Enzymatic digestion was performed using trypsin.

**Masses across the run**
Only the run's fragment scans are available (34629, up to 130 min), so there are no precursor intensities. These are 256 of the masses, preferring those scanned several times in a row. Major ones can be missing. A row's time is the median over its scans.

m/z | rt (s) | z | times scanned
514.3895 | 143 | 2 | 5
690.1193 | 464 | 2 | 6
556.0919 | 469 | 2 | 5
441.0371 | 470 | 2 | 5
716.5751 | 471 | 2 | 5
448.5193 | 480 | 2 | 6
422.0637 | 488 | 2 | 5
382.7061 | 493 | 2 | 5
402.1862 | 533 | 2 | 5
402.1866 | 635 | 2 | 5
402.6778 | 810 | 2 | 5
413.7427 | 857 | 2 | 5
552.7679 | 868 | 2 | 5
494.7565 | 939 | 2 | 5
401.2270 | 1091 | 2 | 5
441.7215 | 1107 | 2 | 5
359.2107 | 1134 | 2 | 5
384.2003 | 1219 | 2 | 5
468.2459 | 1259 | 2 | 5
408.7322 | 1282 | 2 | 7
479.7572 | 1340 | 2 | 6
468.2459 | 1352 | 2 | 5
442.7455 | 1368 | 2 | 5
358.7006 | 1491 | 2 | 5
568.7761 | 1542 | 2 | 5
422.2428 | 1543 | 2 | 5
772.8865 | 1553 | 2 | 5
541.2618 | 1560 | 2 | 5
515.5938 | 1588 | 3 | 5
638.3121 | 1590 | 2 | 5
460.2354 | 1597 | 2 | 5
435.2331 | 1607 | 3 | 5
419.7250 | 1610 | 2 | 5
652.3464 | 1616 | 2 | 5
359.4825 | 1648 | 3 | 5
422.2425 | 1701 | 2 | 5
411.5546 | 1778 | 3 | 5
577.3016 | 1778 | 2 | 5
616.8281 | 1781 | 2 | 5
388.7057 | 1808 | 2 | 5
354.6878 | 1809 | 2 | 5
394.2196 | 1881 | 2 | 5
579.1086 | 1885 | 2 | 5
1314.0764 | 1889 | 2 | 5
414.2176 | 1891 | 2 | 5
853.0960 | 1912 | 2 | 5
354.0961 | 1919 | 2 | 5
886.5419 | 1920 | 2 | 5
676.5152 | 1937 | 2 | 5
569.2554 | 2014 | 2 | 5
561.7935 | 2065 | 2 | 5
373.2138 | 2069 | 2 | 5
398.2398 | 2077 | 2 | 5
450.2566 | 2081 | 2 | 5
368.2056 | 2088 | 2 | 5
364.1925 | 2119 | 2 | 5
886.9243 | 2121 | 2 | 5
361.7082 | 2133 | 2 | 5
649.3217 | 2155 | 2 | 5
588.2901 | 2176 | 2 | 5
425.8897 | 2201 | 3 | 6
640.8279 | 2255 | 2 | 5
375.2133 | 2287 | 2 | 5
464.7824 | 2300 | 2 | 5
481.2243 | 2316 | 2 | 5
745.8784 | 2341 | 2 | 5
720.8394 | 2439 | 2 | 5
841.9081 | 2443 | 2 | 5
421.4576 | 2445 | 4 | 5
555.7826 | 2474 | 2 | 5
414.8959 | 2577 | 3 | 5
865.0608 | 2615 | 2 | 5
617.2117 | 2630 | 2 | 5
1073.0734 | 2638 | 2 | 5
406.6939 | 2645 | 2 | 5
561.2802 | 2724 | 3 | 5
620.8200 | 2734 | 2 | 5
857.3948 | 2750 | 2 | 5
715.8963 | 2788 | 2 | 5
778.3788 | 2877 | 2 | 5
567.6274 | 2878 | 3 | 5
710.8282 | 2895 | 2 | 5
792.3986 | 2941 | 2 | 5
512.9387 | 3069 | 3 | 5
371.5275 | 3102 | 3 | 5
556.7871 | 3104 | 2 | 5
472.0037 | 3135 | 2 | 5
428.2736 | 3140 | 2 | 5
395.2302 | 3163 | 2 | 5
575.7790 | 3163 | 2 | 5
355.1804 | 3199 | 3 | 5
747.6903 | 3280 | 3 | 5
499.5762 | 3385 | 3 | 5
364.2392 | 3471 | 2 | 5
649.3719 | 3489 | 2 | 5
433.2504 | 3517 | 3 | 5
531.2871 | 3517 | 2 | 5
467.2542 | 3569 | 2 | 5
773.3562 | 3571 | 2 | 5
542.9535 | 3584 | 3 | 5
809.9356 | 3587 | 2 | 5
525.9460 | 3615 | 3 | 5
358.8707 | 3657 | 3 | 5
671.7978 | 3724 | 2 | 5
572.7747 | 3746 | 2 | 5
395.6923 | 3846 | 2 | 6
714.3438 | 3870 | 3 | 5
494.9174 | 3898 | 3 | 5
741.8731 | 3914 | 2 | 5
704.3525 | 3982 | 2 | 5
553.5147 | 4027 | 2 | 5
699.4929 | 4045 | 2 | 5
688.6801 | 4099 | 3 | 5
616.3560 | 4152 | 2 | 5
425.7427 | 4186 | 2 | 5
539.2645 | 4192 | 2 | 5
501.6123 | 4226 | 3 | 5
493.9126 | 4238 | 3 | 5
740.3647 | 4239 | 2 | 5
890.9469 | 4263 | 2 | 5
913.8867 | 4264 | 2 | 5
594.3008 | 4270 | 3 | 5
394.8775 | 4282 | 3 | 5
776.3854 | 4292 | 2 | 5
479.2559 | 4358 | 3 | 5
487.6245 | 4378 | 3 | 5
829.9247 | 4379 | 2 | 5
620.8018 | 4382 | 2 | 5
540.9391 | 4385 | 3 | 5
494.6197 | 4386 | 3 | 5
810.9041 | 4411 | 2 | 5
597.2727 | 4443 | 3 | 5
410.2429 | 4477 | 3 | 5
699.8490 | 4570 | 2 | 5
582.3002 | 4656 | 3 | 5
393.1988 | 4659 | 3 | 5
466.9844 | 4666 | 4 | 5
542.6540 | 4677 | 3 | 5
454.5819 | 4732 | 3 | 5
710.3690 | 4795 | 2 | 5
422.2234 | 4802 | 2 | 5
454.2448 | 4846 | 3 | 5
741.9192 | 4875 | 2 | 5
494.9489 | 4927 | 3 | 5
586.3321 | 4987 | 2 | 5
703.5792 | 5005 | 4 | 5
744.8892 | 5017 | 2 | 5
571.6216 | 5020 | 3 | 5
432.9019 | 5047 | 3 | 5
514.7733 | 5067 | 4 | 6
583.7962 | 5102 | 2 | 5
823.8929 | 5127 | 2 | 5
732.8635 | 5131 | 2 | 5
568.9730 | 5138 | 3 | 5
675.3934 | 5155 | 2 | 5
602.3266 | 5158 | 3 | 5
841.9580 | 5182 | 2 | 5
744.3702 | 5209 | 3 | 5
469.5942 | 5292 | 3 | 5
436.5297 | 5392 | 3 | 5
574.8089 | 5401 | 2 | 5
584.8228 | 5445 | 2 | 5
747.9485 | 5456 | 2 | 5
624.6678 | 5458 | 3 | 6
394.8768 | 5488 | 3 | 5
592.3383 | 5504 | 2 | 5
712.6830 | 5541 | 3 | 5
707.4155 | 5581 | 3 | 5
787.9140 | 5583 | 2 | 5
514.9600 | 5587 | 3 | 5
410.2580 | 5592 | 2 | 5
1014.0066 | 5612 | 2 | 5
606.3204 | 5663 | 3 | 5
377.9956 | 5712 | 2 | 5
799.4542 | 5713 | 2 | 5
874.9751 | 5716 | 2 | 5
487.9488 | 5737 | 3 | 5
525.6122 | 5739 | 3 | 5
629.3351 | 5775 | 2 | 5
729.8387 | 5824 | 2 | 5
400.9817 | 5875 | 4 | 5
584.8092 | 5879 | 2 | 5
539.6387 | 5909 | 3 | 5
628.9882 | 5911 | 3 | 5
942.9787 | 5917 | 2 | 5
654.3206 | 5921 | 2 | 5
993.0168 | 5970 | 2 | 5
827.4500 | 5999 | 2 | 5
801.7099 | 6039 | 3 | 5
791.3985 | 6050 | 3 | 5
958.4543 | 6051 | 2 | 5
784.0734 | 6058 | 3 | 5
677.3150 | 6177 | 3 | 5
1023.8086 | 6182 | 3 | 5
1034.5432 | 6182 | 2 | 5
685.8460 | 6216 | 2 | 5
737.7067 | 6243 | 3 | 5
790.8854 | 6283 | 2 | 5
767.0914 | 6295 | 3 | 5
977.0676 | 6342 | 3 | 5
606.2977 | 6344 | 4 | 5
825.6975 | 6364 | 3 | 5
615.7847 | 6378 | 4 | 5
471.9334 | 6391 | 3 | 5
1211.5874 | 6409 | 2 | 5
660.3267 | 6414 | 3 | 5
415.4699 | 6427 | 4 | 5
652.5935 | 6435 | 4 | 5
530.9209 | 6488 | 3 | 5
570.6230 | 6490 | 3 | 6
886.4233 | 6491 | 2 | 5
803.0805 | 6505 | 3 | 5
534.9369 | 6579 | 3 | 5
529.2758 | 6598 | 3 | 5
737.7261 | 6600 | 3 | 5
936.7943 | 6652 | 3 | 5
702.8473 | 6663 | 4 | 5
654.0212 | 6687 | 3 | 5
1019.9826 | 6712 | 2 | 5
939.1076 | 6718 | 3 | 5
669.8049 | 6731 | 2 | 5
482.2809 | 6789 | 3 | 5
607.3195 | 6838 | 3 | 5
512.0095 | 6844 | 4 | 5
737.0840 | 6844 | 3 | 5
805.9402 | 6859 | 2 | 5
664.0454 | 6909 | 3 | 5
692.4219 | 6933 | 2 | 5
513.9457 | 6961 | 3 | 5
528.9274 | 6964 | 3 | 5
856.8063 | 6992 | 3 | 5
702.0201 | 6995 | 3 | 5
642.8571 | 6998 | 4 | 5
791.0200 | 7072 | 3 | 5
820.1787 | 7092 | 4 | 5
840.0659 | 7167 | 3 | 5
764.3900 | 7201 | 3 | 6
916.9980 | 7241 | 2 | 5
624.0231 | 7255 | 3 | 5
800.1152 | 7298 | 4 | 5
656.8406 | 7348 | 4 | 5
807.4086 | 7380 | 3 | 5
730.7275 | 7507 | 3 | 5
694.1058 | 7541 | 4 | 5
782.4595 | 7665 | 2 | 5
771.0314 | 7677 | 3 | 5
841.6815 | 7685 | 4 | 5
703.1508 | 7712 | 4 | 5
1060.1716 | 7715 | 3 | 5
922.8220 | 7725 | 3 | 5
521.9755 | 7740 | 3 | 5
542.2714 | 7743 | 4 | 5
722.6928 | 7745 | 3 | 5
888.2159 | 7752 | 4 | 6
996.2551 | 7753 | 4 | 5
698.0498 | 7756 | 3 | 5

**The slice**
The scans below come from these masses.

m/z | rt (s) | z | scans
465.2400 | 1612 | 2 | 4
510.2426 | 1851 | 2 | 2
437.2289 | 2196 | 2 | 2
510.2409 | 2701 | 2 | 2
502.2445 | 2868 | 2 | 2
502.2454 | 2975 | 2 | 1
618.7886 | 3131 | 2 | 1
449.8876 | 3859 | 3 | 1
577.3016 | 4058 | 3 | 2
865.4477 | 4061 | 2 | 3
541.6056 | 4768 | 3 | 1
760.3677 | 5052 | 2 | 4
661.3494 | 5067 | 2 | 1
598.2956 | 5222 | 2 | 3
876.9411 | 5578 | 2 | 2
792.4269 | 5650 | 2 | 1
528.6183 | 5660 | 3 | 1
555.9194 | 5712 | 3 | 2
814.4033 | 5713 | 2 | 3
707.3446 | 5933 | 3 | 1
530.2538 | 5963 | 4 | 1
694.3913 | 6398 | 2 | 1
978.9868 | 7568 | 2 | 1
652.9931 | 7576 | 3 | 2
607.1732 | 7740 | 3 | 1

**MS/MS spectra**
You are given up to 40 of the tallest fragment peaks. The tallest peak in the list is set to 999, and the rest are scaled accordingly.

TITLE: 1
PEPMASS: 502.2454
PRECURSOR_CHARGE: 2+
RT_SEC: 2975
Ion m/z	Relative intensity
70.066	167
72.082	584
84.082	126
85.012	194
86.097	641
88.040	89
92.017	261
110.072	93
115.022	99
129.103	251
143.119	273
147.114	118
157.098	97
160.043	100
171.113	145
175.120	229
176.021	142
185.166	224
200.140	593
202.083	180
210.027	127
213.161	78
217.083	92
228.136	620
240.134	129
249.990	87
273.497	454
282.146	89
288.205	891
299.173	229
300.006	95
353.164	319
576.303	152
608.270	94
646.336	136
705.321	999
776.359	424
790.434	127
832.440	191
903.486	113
Top hit: NLAPC[Carbamidomethyl]AMAR (99%)
Peak labels: 175.120 [y1], 608.270 [y5], 705.321 [y6], 353.164 [y6^2+], 776.359 [y7], 228.136 [b2], 299.173 [b3], 282.146 [b3-NH3], 200.140 [a2], 70.066 [immonium P], 86.097 [immonium L/I]

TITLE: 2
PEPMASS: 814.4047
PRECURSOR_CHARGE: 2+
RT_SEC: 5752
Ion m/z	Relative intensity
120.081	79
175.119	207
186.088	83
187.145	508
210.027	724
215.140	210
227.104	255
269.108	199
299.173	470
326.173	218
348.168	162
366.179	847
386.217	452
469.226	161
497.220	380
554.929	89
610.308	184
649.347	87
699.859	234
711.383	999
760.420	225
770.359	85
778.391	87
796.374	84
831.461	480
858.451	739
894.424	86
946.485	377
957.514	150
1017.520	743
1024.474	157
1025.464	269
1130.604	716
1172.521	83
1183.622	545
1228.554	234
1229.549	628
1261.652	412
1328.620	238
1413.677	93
Top hit: TLDDPEVFPVEPGGR (95%)
Peak labels: 175.119 [y1], 386.217 [y4], 711.383 [y7], 858.451 [y8], 957.514 [y9], 1183.622 [y11], 1413.677 [y13], 215.140 [b2], 770.359 [b7], 187.145 [a2], 326.173 [internal PEV], 120.081 [immonium F]
Likely also present: LDHMLADAGGMQLVR (2+), giving 366.179 [b3], 497.220 [b4], 610.308 [b5], 760.420 [y7], 796.374 [b7], 946.485 [y9], 1017.520 [y10], 1130.604 [y11], 1261.652 [y12]

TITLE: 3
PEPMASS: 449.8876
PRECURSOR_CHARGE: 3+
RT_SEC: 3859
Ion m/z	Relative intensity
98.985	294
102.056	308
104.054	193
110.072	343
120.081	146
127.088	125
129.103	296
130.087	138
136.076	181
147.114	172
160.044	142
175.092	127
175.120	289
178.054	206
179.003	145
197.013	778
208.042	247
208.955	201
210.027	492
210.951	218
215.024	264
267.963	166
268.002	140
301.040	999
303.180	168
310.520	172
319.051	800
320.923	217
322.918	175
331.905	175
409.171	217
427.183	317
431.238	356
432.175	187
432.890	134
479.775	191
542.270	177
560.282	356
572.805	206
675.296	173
Top hit: MYHVSGLEQQR (99%)
Peak labels: 175.120 [y1], 303.180 [y2], 431.238 [y3], 560.282 [y4], 432.175 [b3], 675.296 [b6], 542.270 [y4-H2O], 102.056 [immonium E], 104.054 [immonium M], 110.072 [immonium H], 136.076 [immonium Y]

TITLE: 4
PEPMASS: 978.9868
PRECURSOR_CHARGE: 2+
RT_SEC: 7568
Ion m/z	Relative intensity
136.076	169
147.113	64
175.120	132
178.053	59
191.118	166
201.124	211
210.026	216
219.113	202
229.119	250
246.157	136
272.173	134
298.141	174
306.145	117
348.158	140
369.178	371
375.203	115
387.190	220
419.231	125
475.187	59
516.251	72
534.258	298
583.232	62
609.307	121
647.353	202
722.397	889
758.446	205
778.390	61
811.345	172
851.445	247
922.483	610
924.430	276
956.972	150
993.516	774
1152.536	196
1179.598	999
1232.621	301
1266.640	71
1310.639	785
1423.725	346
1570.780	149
Top hit: DISAFLMWAAEPHLEAR (99%)
Peak labels: 175.120 [y1], 246.157 [y2], 375.203 [y3], 722.397 [y6], 851.445 [y7], 922.483 [y8], 993.516 [y9], 1179.598 [y10], 1310.639 [y11], 1423.725 [y12], 1570.780 [y13], 229.119 [b2], 387.190 [b4], 534.258 [b5], 647.353 [b6], 778.390 [b7], 298.141 [b3-H2O], 369.178 [b4-H2O], 516.251 [b5-H2O], 201.124 [a2], 191.118 [internal AF-CO], 219.113 [internal AF], 306.145 [internal SAF], 419.231 [internal ISAF]

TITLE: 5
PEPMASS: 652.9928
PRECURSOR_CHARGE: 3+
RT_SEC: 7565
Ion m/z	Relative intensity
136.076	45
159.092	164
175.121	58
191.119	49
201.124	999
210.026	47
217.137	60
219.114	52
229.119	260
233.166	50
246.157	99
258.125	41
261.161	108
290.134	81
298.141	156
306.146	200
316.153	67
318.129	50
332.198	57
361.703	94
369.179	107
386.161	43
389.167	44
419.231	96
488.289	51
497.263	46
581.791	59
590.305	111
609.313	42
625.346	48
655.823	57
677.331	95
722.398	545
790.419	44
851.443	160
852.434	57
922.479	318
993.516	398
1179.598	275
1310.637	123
Same neutral mass as scan 4, in a different charge state and at about the same time. Recurring here: scan 4's y1, y2, y6, y7, y8, y9, y10 and y11.
Top hit: DISAFLMWAAEPHLEAR (99%)
Peak labels: 175.121 [y1], 246.157 [y2], 488.289 [y4], 625.346 [y5], 722.398 [y6], 361.703 [y6^2+], 851.443 [y7], 922.479 [y8], 993.516 [y9], 497.263 [y9^2+], 1179.598 [y10], 590.305 [y10^2+], 1310.637 [y11], 655.823 [y11^2+], 229.119 [b2], 316.153 [b3], 581.791 [y10-NH3^2+], 298.141 [b3-H2O], 369.179 [b4-H2O], 201.124 [a2], 191.119 [internal AF-CO], 219.114 [internal AF], 233.166 [internal FL-CO], 258.125 [internal WA], 261.161 [internal FL], 290.134 [internal MW-CO], 306.146 [internal SAF], 318.129 [internal MW], 332.198 [internal AFL], 389.167 [internal MWA], 419.231 [internal ISAF], 159.092 [immonium W]

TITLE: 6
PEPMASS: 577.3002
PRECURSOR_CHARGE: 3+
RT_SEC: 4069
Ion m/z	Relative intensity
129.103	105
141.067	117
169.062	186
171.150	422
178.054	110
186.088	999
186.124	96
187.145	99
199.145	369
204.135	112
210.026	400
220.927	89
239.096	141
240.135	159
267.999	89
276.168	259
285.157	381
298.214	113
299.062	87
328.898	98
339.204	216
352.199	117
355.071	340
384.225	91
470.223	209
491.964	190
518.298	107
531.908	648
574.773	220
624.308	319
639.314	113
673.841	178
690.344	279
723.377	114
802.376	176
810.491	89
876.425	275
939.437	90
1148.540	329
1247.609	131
Top hit: ANVVVVGSQWGDEGKGK (99%)
Peak labels: 204.135 [y2], 518.298 [y5], 690.344 [y7], 876.425 [y8], 1148.540 [y11], 574.773 [y11^2+], 1247.609 [y12], 624.308 [y12^2+], 673.841 [y13^2+], 723.377 [y14^2+], 186.088 [b2], 285.157 [b3], 384.225 [b4], 129.103 [y1-H2O], 186.124 [y2-H2O], 169.062 [b2-NH3], 171.150 [internal VV-CO], 199.145 [internal VV], 298.214 [internal VVV]

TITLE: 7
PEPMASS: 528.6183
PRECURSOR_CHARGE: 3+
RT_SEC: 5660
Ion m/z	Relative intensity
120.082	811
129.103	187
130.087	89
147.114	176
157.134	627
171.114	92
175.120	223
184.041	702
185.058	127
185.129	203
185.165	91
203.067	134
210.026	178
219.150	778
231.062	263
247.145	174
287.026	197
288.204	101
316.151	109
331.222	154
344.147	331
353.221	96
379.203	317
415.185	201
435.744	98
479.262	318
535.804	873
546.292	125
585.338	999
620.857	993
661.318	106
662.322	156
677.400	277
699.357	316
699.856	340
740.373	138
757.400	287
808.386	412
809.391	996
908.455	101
Top hit: DDLAVLSIPEAERR (99%)
Peak labels: 175.120 [y1], 331.222 [y2], 757.400 [y6], 379.203 [y6^2+], 435.744 [y7^2+], 479.262 [y8^2+], 535.804 [y9^2+], 585.338 [y10^2+], 620.857 [y11^2+], 677.400 [y12^2+], 231.062 [b2], 344.147 [b3], 415.185 [b4], 740.373 [y6-NH3], 203.067 [a2], 316.151 [a3], 157.134 [internal LA-CO], 171.114 [internal AV], 185.129 [internal LA]

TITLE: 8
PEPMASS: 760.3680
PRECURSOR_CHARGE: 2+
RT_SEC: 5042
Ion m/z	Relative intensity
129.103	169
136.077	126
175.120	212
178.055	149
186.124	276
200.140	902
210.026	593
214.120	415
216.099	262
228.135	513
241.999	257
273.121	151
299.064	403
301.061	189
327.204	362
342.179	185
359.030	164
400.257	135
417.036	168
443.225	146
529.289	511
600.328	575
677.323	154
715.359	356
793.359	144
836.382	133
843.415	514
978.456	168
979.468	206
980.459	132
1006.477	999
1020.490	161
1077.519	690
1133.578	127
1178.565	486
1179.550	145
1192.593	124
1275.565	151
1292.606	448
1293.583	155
Top hit: NLNTAYQDAPWAR (99%)
Peak labels: 175.120 [y1], 529.289 [y4], 600.328 [y5], 715.359 [y6], 843.415 [y7], 1006.477 [y8], 1077.519 [y9], 1178.565 [y10], 1292.606 [y11], 228.135 [b2], 342.179 [b3], 443.225 [b4], 677.323 [b6], 200.140 [a2], 216.099 [internal NT], 136.077 [immonium Y]

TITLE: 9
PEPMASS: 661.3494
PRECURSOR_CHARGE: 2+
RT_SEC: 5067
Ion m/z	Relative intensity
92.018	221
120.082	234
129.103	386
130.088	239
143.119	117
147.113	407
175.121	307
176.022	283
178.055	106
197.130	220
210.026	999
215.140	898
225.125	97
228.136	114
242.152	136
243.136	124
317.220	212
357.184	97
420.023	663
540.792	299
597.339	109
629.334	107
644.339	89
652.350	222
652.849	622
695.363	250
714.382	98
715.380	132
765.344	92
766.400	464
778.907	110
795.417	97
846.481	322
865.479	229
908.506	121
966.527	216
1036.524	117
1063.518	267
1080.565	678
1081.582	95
Top hit: unknown

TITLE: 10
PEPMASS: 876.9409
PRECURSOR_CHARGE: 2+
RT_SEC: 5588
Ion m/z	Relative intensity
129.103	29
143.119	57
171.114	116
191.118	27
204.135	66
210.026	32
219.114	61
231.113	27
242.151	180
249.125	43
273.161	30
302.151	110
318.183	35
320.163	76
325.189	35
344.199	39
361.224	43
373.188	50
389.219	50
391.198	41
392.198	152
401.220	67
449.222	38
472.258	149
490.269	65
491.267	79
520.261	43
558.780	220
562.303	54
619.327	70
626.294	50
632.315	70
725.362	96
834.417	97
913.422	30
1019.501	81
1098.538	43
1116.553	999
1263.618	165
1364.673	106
Top hit: AVAFTFPGQGSQAVGMGK (99%)
Peak labels: 204.135 [y2], 392.198 [y4], 491.267 [y5], 562.303 [y6], 834.417 [y9], 1019.501 [y11], 1116.553 [y12], 558.780 [y12^2+], 1263.618 [y13], 632.315 [y13^2+], 1364.673 [y14], 171.114 [b2], 242.151 [b3], 389.219 [b4], 490.269 [b5], 129.103 [y1-H2O], 1098.538 [y12-H2O], 472.258 [b5-H2O], 619.327 [b6-H2O], 143.119 [a2], 361.224 [a4], 191.118 [internal AF-CO], 219.114 [internal AF], 231.113 [internal FT-H2O], 249.125 [internal FT], 302.151 [internal FPG], 318.183 [internal VAF], 320.163 [internal AFT]

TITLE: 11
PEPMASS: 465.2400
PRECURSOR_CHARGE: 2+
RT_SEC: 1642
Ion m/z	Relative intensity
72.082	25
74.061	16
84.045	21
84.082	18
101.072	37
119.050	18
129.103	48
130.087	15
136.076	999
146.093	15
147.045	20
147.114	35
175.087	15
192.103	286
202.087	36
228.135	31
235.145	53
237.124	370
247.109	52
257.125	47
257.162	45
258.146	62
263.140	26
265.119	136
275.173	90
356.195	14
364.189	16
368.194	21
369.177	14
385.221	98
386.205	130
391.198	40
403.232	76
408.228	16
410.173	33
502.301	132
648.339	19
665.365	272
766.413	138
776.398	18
Top hit: YTYVQQK (99%)
Peak labels: 147.114 [y1], 275.173 [y2], 403.232 [y3], 502.301 [y4], 665.365 [y5], 766.413 [y6], 265.119 [b2], 129.103 [y1-H2O], 130.087 [y1-NH3], 257.162 [y2-H2O], 258.146 [y2-NH3], 385.221 [y3-H2O], 386.205 [y3-NH3], 648.339 [y5-NH3], 247.109 [b2-H2O], 410.173 [b3-H2O], 237.124 [a2], 228.135 [internal VQ], 235.145 [internal YV-CO], 257.125 [internal QQ], 263.140 [internal YV], 356.195 [internal VQQ], 364.189 [internal TYV], 391.198 [internal YVQ], 72.082 [immonium V], 74.061 [immonium T], 84.045 [immonium Q-NH3], 84.082 [immonium K-NH3], 101.072 [immonium Q], 136.076 [immonium Y]

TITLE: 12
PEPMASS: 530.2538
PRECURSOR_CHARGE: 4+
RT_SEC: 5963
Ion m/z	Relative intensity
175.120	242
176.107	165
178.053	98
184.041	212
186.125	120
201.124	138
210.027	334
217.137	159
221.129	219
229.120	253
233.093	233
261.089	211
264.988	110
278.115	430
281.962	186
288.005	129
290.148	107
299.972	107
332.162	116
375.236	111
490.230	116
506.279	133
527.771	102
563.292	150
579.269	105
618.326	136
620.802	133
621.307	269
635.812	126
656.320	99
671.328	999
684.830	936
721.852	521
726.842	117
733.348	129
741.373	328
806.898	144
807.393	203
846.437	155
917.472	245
Top hit: YNVEMIGADAHAIDKAEDR (99%)
Peak labels: 175.120 [y1], 290.148 [y2], 490.230 [y4], 618.326 [y5], 733.348 [y6], 846.437 [y7], 917.472 [y8], 527.771 [y9^2+], 563.292 [y10^2+], 620.802 [y11^2+], 656.320 [y12^2+], 684.830 [y13^2+], 741.373 [y14^2+], 806.898 [y15^2+], 278.115 [b2], 261.089 [b2-NH3], 201.124 [internal VE-CO], 229.120 [internal VE], 807.393 [y15^2+ M+1]

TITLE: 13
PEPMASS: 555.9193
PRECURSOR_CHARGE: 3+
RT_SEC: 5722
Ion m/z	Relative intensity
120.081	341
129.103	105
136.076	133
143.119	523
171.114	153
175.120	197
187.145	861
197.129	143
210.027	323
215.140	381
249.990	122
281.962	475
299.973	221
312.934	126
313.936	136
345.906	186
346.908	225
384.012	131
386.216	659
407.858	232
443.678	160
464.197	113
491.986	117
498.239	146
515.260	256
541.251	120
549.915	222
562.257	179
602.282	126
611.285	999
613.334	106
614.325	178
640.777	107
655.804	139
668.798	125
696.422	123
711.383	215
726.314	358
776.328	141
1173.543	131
Against scan 2, this peptide measures about 37.94 Da heavier. Recurring here: scan 2's b2, y1, y4 and y7.
Top hit: TLDDPEVFPVEPGGR plus a calcium ion in place of two protons (+37.947 Da), site not determined (90%)
Peak labels: 175.120 [y1], 386.216 [y4], 515.260 [y5], 614.325 [y6], 711.383 [y7], 611.285 [y11^2+], 668.798 [y12^2+], 726.314 [y13^2+], 215.140 [b2], 602.282 [y11-H2O^2+], 197.129 [b2-H2O], 187.145 [a2], 549.915 [p-H2O^3+], 120.081 [immonium F]

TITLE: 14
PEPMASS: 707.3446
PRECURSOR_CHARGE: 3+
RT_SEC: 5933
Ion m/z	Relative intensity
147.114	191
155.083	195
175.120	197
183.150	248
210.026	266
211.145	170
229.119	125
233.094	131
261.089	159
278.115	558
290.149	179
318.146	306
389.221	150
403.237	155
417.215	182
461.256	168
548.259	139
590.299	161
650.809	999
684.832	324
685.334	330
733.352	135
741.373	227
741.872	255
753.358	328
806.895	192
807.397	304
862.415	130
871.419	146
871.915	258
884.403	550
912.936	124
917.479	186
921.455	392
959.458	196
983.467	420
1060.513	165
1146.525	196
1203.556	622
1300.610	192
Top hit: YNVEMIGADAHAIDKAEDR as its M+2 isotope (90%)
Peak labels: 175.120 [y1], 290.149 [y2], 733.352 [y6], 917.479 [y8], 684.832 [y13^2+], 741.373 [y14^2+], 806.895 [y15^2+], 871.419 [y16^2+], 278.115 [b2], 862.415 [y16-H2O^2+], 261.089 [b2-NH3], 685.334 [y13^2+ M+1], 741.872 [y14^2+ M+1], 807.397 [y15^2+ M+1], 871.915 [y16^2+ M+1]

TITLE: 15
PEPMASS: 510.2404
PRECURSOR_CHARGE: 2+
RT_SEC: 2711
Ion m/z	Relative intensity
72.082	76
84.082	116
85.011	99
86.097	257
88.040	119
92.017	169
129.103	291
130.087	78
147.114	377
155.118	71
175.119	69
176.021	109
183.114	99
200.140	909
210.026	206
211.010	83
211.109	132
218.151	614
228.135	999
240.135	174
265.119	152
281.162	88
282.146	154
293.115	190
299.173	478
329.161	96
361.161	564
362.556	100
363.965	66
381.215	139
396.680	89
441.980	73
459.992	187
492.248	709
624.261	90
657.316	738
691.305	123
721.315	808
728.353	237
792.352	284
Against scan 1, the neutral mass is about 15.99 Da heavier. The peaks in common include scan 1's b2, b3 and y1. Moved by the same mass, divided by the ion's charge: that scan's y5 to 624.261, y6 to 721.315, y6^2+ to 361.161, y7 to 792.352.
Top hit: NLAPC[Carbamidomethyl]AM[Oxidation]AR (98%)
Peak labels: 175.119 [y1], 624.261 [y5], 721.315 [y6], 361.161 [y6^2+], 792.352 [y7], 396.680 [y7^2+], 228.135 [b2], 299.173 [b3], 657.316 [y6-CH4SO], 329.161 [y6-CH4SO^2+], 728.353 [y7-CH4SO], 211.109 [b2-NH3], 281.162 [b3-H2O], 282.146 [b3-NH3], 200.140 [a2], 86.097 [immonium L/I]

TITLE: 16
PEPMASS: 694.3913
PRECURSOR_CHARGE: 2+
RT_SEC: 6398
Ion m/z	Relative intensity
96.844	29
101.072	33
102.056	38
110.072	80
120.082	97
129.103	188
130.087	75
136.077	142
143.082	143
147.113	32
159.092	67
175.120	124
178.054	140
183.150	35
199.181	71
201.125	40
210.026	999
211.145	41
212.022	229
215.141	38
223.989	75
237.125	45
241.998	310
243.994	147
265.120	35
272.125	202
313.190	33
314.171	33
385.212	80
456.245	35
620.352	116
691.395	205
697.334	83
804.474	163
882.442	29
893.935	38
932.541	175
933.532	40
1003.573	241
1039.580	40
Top hit: AAELAQIAGFIQR (99%)
Peak labels: 175.120 [y1], 620.352 [y5], 691.395 [y6], 804.474 [y7], 932.541 [y8], 1003.573 [y9], 143.082 [b2], 272.125 [b3], 385.212 [b4], 456.245 [b5], 313.190 [internal LAQ], 314.171 [internal AEL], 101.072 [immonium Q], 102.056 [immonium E], 120.082 [immonium F]

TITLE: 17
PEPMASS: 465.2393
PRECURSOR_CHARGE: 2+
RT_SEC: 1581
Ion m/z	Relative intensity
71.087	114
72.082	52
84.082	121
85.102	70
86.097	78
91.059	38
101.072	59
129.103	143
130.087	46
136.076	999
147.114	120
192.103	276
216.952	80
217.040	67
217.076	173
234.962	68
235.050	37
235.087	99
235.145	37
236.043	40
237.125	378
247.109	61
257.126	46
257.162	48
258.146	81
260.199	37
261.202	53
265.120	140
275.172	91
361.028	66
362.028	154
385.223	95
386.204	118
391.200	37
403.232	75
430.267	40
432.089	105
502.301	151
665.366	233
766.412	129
Same precursor as scan 11. Recurring here: that scan's b2, y1, y2, y3, y4, y5 and y6.
Top hit: YTYVQQK (99%)
Peak labels: 147.114 [y1], 275.172 [y2], 403.232 [y3], 502.301 [y4], 665.366 [y5], 766.412 [y6], 265.120 [b2], 129.103 [y1-H2O], 130.087 [y1-NH3], 257.162 [y2-H2O], 258.146 [y2-NH3], 385.223 [y3-H2O], 386.204 [y3-NH3], 247.109 [b2-H2O], 237.125 [a2], 257.126 [internal QQ], 391.200 [internal YVQ], 72.082 [immonium V], 84.082 [immonium K-NH3], 101.072 [immonium Q], 136.076 [immonium Y]

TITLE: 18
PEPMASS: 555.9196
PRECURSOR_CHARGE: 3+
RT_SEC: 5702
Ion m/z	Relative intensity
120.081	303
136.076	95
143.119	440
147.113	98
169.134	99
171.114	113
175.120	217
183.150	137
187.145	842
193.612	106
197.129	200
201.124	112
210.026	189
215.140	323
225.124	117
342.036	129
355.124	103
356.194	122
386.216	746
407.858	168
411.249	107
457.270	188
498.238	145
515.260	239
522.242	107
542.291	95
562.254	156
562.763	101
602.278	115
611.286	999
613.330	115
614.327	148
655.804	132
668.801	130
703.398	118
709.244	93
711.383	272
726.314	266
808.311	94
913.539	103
Same precursor as scan 13 and at about the same time. Recurring here: scan 13's y1, y4, y5, y6, y7, y11^2+, y12^2+ and y13^2+.
Top hit: TLDDPEVFPVEPGGR with a calcium ion in place of two protons (+37.947 Da); the site is not settled (90%)
Peak labels: 175.120 [y1], 386.216 [y4], 193.612 [y4^2+], 515.260 [y5], 614.327 [y6], 711.383 [y7], 356.194 [y7^2+], 562.763 [y10^2+], 611.286 [y11^2+], 668.801 [y12^2+], 726.314 [y13^2+], 522.242 [y14^3+], 215.140 [b2], 709.244 [b6], 808.311 [b7], 498.238 [y5-NH3], 602.278 [y11-H2O^2+], 197.129 [b2-H2O], 187.145 [a2], 120.081 [immonium F]

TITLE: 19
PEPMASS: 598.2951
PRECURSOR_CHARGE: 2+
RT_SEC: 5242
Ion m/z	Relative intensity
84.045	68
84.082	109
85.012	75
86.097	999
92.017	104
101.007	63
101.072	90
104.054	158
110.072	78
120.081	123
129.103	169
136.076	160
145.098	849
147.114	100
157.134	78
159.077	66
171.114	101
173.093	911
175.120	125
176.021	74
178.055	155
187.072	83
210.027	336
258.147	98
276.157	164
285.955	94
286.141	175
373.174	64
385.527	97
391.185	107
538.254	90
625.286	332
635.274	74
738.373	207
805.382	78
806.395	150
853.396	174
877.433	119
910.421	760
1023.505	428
Top hit: TALGDISFDEK (99%)
Peak labels: 147.114 [y1], 276.157 [y2], 391.185 [y3], 538.254 [y4], 625.286 [y5], 738.373 [y6], 853.396 [y7], 910.421 [y8], 1023.505 [y9], 173.093 [b2], 129.103 [y1-H2O], 258.147 [y2-H2O], 373.174 [y3-H2O], 145.098 [a2], 171.114 [internal LG], 286.141 [internal LGD], 84.045 [immonium E-H2O], 84.082 [immonium K-NH3], 86.097 [immonium L/I], 120.081 [immonium F]

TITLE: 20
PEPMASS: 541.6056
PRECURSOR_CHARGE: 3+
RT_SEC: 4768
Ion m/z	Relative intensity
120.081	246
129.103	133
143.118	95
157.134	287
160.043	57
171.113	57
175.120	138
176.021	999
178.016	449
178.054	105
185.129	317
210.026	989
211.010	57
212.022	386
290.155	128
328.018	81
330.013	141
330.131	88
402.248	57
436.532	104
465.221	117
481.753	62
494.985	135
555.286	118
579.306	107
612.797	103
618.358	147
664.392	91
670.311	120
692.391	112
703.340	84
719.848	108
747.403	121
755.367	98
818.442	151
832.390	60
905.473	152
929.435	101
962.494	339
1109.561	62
Top hit: IAVDDFGSAESDIKR (99%)
Peak labels: 175.120 [y1], 618.358 [y5], 747.403 [y6], 818.442 [y7], 905.473 [y8], 962.494 [y9], 481.753 [y9^2+], 1109.561 [y10], 555.286 [y10^2+], 612.797 [y11^2+], 670.311 [y12^2+], 719.848 [y13^2+], 755.367 [y14^2+], 185.129 [b2], 157.134 [a2], 330.131 [internal VDD], 120.081 [immonium F]
Likely also present: VREHGLPEDADNLR (3+), giving 402.248 [y3], 579.306 [b5], 692.391 [b6], 703.340 [y6], 929.435 [y8]

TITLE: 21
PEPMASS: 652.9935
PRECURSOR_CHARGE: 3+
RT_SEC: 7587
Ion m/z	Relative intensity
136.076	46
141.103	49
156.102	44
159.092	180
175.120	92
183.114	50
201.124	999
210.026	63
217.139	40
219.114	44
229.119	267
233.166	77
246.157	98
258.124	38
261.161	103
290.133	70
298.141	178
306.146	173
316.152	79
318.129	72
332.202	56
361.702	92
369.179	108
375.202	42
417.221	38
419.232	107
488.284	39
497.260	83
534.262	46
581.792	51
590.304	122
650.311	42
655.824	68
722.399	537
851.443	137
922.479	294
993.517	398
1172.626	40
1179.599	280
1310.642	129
The same neutral mass as scan 4, in a different charge state and at about the same time. Recurring here: that scan's y2, y3, y6, y7, y8, y9, y10 and y11.
Top hit: DISAFLMWAAEPHLEAR (99%)
Peak labels: 175.120 [y1], 246.157 [y2], 375.202 [y3], 488.284 [y4], 722.399 [y6], 361.702 [y6^2+], 851.443 [y7], 922.479 [y8], 993.517 [y9], 497.260 [y9^2+], 1179.599 [y10], 590.304 [y10^2+], 1310.642 [y11], 655.824 [y11^2+], 229.119 [b2], 316.152 [b3], 534.262 [b5], 417.221 [y7-H2O^2+], 581.792 [y10-NH3^2+], 298.141 [b3-H2O], 369.179 [b4-H2O], 201.124 [a2], 219.114 [internal AF], 233.166 [internal FL-CO], 258.124 [internal WA], 261.161 [internal FL], 290.133 [internal MW-CO], 306.146 [internal SAF], 318.129 [internal MW], 332.202 [internal AFL], 419.232 [internal ISAF], 159.092 [immonium W]

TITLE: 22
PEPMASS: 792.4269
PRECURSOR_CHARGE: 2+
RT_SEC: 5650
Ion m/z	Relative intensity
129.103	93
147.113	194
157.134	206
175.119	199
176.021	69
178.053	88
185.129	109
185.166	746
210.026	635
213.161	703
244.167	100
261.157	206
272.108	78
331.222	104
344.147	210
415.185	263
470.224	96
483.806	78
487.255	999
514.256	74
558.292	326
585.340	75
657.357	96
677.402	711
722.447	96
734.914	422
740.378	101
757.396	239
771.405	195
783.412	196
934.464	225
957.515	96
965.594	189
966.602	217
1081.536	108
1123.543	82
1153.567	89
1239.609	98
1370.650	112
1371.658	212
Same neutral mass as scan 7, at another charge and at about the same time. Shared peaks include scan 7's b3, b4, y1, y2, y6, y10^2+ and y12^2+.
Top hit: DDLAVLSIPEAERR (99%)
Peak labels: 175.119 [y1], 331.222 [y2], 757.396 [y6], 957.515 [y8], 585.340 [y10^2+], 677.402 [y12^2+], 734.914 [y13^2+], 344.147 [b3], 415.185 [b4], 514.256 [b5], 740.378 [y6-NH3]

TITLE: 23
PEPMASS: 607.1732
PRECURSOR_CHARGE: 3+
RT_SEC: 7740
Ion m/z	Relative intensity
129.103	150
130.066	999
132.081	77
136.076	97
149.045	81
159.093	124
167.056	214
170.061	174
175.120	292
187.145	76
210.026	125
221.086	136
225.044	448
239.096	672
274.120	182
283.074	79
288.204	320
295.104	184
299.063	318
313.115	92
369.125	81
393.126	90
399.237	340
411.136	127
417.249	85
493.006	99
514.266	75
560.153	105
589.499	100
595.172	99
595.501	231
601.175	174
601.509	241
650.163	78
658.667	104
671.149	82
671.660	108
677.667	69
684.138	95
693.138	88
Top hit: not identified

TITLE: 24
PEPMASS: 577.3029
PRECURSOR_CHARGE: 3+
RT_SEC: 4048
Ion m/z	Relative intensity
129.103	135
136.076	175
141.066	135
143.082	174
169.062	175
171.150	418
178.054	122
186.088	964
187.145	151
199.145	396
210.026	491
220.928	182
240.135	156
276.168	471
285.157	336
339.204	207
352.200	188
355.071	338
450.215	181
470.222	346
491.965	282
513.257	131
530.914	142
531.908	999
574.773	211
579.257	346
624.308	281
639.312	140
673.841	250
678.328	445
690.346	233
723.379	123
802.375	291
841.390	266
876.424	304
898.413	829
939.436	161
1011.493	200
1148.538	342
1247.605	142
Same precursor as scan 6 and at about the same time. The peaks in common include scan 6's y7, y8, y11, y11^2+, y12, y12^2+, y13^2+ and y14^2+.
Top hit: ANVVVVGSQWGDEGKGK (90%)
Peak labels: 690.346 [y7], 876.424 [y8], 1148.538 [y11], 574.773 [y11^2+], 1247.605 [y12], 624.308 [y12^2+], 673.841 [y13^2+], 723.379 [y14^2+], 186.088 [b2], 285.157 [b3], 129.103 [y1-H2O], 169.062 [b2-NH3]
Likely also present: AALGYVESGMR (2+), giving 143.082 [b2], 450.215 [y4], 579.257 [y5], 678.328 [y6], 841.390 [y7], 898.413 [y8], 1011.493 [y9]

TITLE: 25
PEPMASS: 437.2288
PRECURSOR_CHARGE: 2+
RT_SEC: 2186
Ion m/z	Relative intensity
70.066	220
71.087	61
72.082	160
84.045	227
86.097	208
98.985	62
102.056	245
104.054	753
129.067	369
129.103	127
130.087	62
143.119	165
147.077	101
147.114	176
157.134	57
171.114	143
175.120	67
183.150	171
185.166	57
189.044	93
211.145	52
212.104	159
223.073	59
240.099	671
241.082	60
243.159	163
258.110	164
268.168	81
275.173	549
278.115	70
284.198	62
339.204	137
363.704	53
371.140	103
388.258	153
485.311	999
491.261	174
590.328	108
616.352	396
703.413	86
Top hit: EQMPIGAK (99%)
Peak labels: 147.114 [y1], 275.173 [y3], 388.258 [y4], 485.311 [y5], 243.159 [y5^2+], 616.352 [y6], 258.110 [b2], 129.103 [y1-H2O], 130.087 [y1-NH3], 240.099 [b2-H2O], 241.082 [b2-NH3], 371.140 [b3-H2O], 102.056 [a1], 129.067 [internal GA], 143.119 [internal IG-CO], 171.114 [internal IG], 183.150 [internal PI-CO], 211.145 [internal PI], 268.168 [internal PIG], 339.204 [internal PIGA], 70.066 [immonium P], 84.045 [immonium E-H2O], 86.097 [immonium L/I], 104.054 [immonium M]

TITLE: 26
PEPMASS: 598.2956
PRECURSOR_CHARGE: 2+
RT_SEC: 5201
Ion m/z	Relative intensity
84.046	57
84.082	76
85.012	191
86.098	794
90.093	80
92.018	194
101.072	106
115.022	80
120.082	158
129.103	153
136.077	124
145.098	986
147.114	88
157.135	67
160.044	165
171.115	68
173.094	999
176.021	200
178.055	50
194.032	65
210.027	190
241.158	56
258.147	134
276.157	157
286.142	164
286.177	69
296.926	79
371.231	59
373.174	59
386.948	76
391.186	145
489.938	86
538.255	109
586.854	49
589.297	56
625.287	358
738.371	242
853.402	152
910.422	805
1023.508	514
Same precursor as scan 19. Recurring here: scan 19's y2, y3, y4, y5, y6, y7, y8 and y9.
Top hit: TALGDISFDEK (99%)
Peak labels: 147.114 [y1], 276.157 [y2], 391.186 [y3], 538.255 [y4], 625.287 [y5], 738.371 [y6], 853.402 [y7], 910.422 [y8], 1023.508 [y9], 173.094 [b2], 286.177 [b3], 129.103 [y1-H2O], 258.147 [y2-H2O], 373.174 [y3-H2O], 145.098 [a2], 589.297 [p-H2O^2+], 171.115 [internal LG], 286.142 [internal LGD], 84.046 [immonium E-H2O], 84.082 [immonium K-NH3], 86.098 [immonium L/I], 120.082 [immonium F]

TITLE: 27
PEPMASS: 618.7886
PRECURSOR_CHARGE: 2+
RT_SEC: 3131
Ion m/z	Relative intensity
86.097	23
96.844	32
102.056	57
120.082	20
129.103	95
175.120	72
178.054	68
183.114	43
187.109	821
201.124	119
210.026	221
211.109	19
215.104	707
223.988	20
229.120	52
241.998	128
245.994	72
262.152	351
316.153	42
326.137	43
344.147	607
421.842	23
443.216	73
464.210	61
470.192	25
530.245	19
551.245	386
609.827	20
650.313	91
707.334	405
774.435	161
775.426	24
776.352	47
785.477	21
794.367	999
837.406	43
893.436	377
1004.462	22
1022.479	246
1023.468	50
Top hit: DVEVSGVSSDSR (99%)
Peak labels: 175.120 [y1], 262.152 [y2], 464.210 [y4], 551.245 [y5], 650.313 [y6], 707.334 [y7], 794.367 [y8], 893.436 [y9], 1022.479 [y10], 215.104 [b2], 344.147 [b3], 443.216 [b4], 530.245 [b5], 776.352 [y8-H2O], 1004.462 [y10-H2O], 326.137 [b3-H2O], 187.109 [a2], 316.153 [a3], 201.124 [internal VE-CO], 211.109 [internal VE-H2O], 229.120 [internal VE], 102.056 [immonium E]

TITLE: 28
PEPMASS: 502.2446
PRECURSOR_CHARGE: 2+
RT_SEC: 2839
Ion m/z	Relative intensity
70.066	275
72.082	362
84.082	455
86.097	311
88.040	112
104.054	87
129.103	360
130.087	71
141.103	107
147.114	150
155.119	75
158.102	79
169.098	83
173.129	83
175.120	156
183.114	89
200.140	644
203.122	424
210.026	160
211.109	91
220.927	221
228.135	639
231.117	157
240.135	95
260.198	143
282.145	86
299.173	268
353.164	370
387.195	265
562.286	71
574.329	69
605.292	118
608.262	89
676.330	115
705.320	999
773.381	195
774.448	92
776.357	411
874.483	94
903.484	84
The same precursor as scan 1, but 2 min earlier. Shared peaks include that scan's b2, b3, y1, y5, y6, y6^2+ and y7.
Top hit: NLAPC[Carbamidomethyl]AMAR (99%)
Peak labels: 175.120 [y1], 608.262 [y5], 705.320 [y6], 353.164 [y6^2+], 776.357 [y7], 228.135 [b2], 299.173 [b3], 211.109 [b2-NH3], 282.145 [b3-NH3], 200.140 [a2], 141.103 [internal AP-CO], 169.098 [internal AP], 70.066 [immonium P], 86.097 [immonium L/I], 104.054 [immonium M]

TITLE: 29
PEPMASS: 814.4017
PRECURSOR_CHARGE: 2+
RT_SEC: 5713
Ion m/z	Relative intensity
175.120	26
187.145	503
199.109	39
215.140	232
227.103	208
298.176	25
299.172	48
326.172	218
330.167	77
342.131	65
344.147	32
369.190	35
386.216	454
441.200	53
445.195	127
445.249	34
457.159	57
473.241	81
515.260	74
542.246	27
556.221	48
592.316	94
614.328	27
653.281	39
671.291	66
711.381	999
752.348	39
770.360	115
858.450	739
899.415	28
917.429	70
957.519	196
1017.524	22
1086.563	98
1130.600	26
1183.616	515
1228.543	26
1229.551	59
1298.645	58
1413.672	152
Same precursor as scan 2. Shared peaks include scan 2's b7, y1, y4, y7, y8, y9, y11 and y13.
Top hit: TLDDPEVFPVEPGGR (99%)
Peak labels: 175.120 [y1], 386.216 [y4], 515.260 [y5], 614.328 [y6], 711.381 [y7], 858.450 [y8], 957.519 [y9], 1086.563 [y10], 1183.616 [y11], 592.316 [y11^2+], 1298.645 [y12], 1413.672 [y13], 215.140 [b2], 330.167 [b3], 445.195 [b4], 542.246 [b5], 671.291 [b6], 770.360 [b7], 917.429 [b8], 369.190 [y4-NH3], 653.281 [b6-H2O], 752.348 [b7-H2O], 899.415 [b8-H2O], 187.145 [a2], 199.109 [internal PE-CO], 227.103 [internal PE], 326.172 [internal PEV], 342.131 [internal DPE], 344.147 [internal LDD], 441.200 [internal LDDP], 457.159 [internal DDPE], 473.241 [internal PEVF]

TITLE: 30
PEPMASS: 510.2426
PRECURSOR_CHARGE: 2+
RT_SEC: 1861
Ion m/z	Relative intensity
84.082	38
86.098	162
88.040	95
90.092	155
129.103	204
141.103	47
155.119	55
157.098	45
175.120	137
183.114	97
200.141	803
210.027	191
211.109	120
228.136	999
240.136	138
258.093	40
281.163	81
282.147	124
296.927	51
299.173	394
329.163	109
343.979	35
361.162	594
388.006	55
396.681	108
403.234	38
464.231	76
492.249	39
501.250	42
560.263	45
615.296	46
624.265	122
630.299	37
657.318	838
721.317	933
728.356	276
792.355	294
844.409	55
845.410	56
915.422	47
The same precursor as scan 15, but 14 min earlier. Recurring here: that scan's b2, b3, y1, y5, y6, y6^2+, y7 and y7^2+.
Top hit: NLAPC[Carbamidomethyl]AM[Oxidation]AR (99%)
Peak labels: 175.120 [y1], 464.231 [y4], 624.265 [y5], 721.317 [y6], 361.162 [y6^2+], 792.355 [y7], 396.681 [y7^2+], 228.136 [b2], 299.173 [b3], 560.263 [y5-CH4SO], 657.318 [y6-CH4SO], 329.163 [y6-CH4SO^2+], 728.356 [y7-CH4SO], 211.109 [b2-NH3], 281.163 [b3-H2O], 282.147 [b3-NH3], 200.141 [a2], 258.093 [internal PC[Carbamidomethyl]], 86.098 [immonium L/I]

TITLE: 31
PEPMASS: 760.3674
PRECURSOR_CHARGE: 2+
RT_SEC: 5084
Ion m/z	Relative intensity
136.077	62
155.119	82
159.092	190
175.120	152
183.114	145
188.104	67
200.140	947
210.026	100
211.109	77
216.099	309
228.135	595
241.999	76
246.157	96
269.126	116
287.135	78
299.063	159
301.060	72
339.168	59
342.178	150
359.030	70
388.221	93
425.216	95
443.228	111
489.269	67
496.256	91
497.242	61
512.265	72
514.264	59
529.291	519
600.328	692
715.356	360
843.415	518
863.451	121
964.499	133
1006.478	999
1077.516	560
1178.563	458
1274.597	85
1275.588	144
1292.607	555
The same precursor as scan 8. Shared peaks include scan 8's y4, y5, y6, y7, y8, y9, y10 and y11.
Top hit: NLNTAYQDAPWAR (99%)
Peak labels: 175.120 [y1], 246.157 [y2], 529.291 [y4], 600.328 [y5], 715.356 [y6], 843.415 [y7], 1006.478 [y8], 1077.516 [y9], 1178.563 [y10], 1292.607 [y11], 228.135 [b2], 342.178 [b3], 443.228 [b4], 514.264 [b5], 1274.597 [b11], 512.265 [y4-NH3], 1275.588 [y11-NH3], 211.109 [b2-NH3], 425.216 [b4-H2O], 496.256 [b5-H2O], 497.242 [b5-NH3], 200.140 [a2], 188.104 [internal NT-CO], 216.099 [internal NT], 269.126 [internal NTA-H2O], 287.135 [internal NTA], 136.077 [immonium Y], 159.092 [immonium W]

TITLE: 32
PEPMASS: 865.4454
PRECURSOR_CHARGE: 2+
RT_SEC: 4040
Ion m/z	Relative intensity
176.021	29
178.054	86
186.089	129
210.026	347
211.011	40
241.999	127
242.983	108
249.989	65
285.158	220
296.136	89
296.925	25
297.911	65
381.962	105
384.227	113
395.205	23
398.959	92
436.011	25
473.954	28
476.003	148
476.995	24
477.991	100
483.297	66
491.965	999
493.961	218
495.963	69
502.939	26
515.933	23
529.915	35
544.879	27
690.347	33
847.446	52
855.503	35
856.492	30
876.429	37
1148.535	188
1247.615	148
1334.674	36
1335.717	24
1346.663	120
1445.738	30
Same neutral mass as scan 6, at another charge and at about the same time. Recurring here: scan 6's b2, b3, b4, y7, y8, y11 and y12.
Top hit: ANVVVVGSQWGDEGKGK (90%)
Peak labels: 690.347 [y7], 876.429 [y8], 1148.535 [y11], 1247.615 [y12], 1445.738 [y14], 186.089 [b2], 285.158 [b3], 384.227 [b4], 483.297 [b5]

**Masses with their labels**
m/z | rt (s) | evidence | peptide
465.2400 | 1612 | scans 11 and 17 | YTYVQQK
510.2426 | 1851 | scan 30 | NLAPC[Carbamidomethyl]AM[Oxidation]AR
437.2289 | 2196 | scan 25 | EQMPIGAK
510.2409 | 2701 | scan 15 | NLAPC[Carbamidomethyl]AM[Oxidation]AR
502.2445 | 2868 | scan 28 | NLAPC[Carbamidomethyl]AMAR
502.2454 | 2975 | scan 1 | NLAPC[Carbamidomethyl]AMAR
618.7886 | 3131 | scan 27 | DVEVSGVSSDSR
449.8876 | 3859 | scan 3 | MYHVSGLEQQR
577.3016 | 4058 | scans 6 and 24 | ANVVVVGSQWGDEGKGK
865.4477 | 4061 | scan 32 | ANVVVVGSQWGDEGKGK
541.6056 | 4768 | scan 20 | IAVDDFGSAESDIKR
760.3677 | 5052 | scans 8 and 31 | NLNTAYQDAPWAR
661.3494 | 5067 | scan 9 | not assigned
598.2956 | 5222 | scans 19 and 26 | TALGDISFDEK
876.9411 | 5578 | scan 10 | AVAFTFPGQGSQAVGMGK
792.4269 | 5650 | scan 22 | DDLAVLSIPEAERR
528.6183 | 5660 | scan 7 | DDLAVLSIPEAERR
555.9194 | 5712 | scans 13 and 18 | TLDDPEVFPVEPGGR with a calcium ion in place of two protons (+37.947 Da) (unlocalised)
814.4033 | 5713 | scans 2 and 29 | TLDDPEVFPVEPGGR
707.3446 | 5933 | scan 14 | YNVEMIGADAHAIDKAEDR as its M+2 isotope
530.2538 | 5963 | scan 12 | YNVEMIGADAHAIDKAEDR
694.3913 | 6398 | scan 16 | AAELAQIAGFIQR
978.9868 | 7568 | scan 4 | DISAFLMWAAEPHLEAR
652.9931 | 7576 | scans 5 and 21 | DISAFLMWAAEPHLEAR
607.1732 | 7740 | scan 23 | not assigned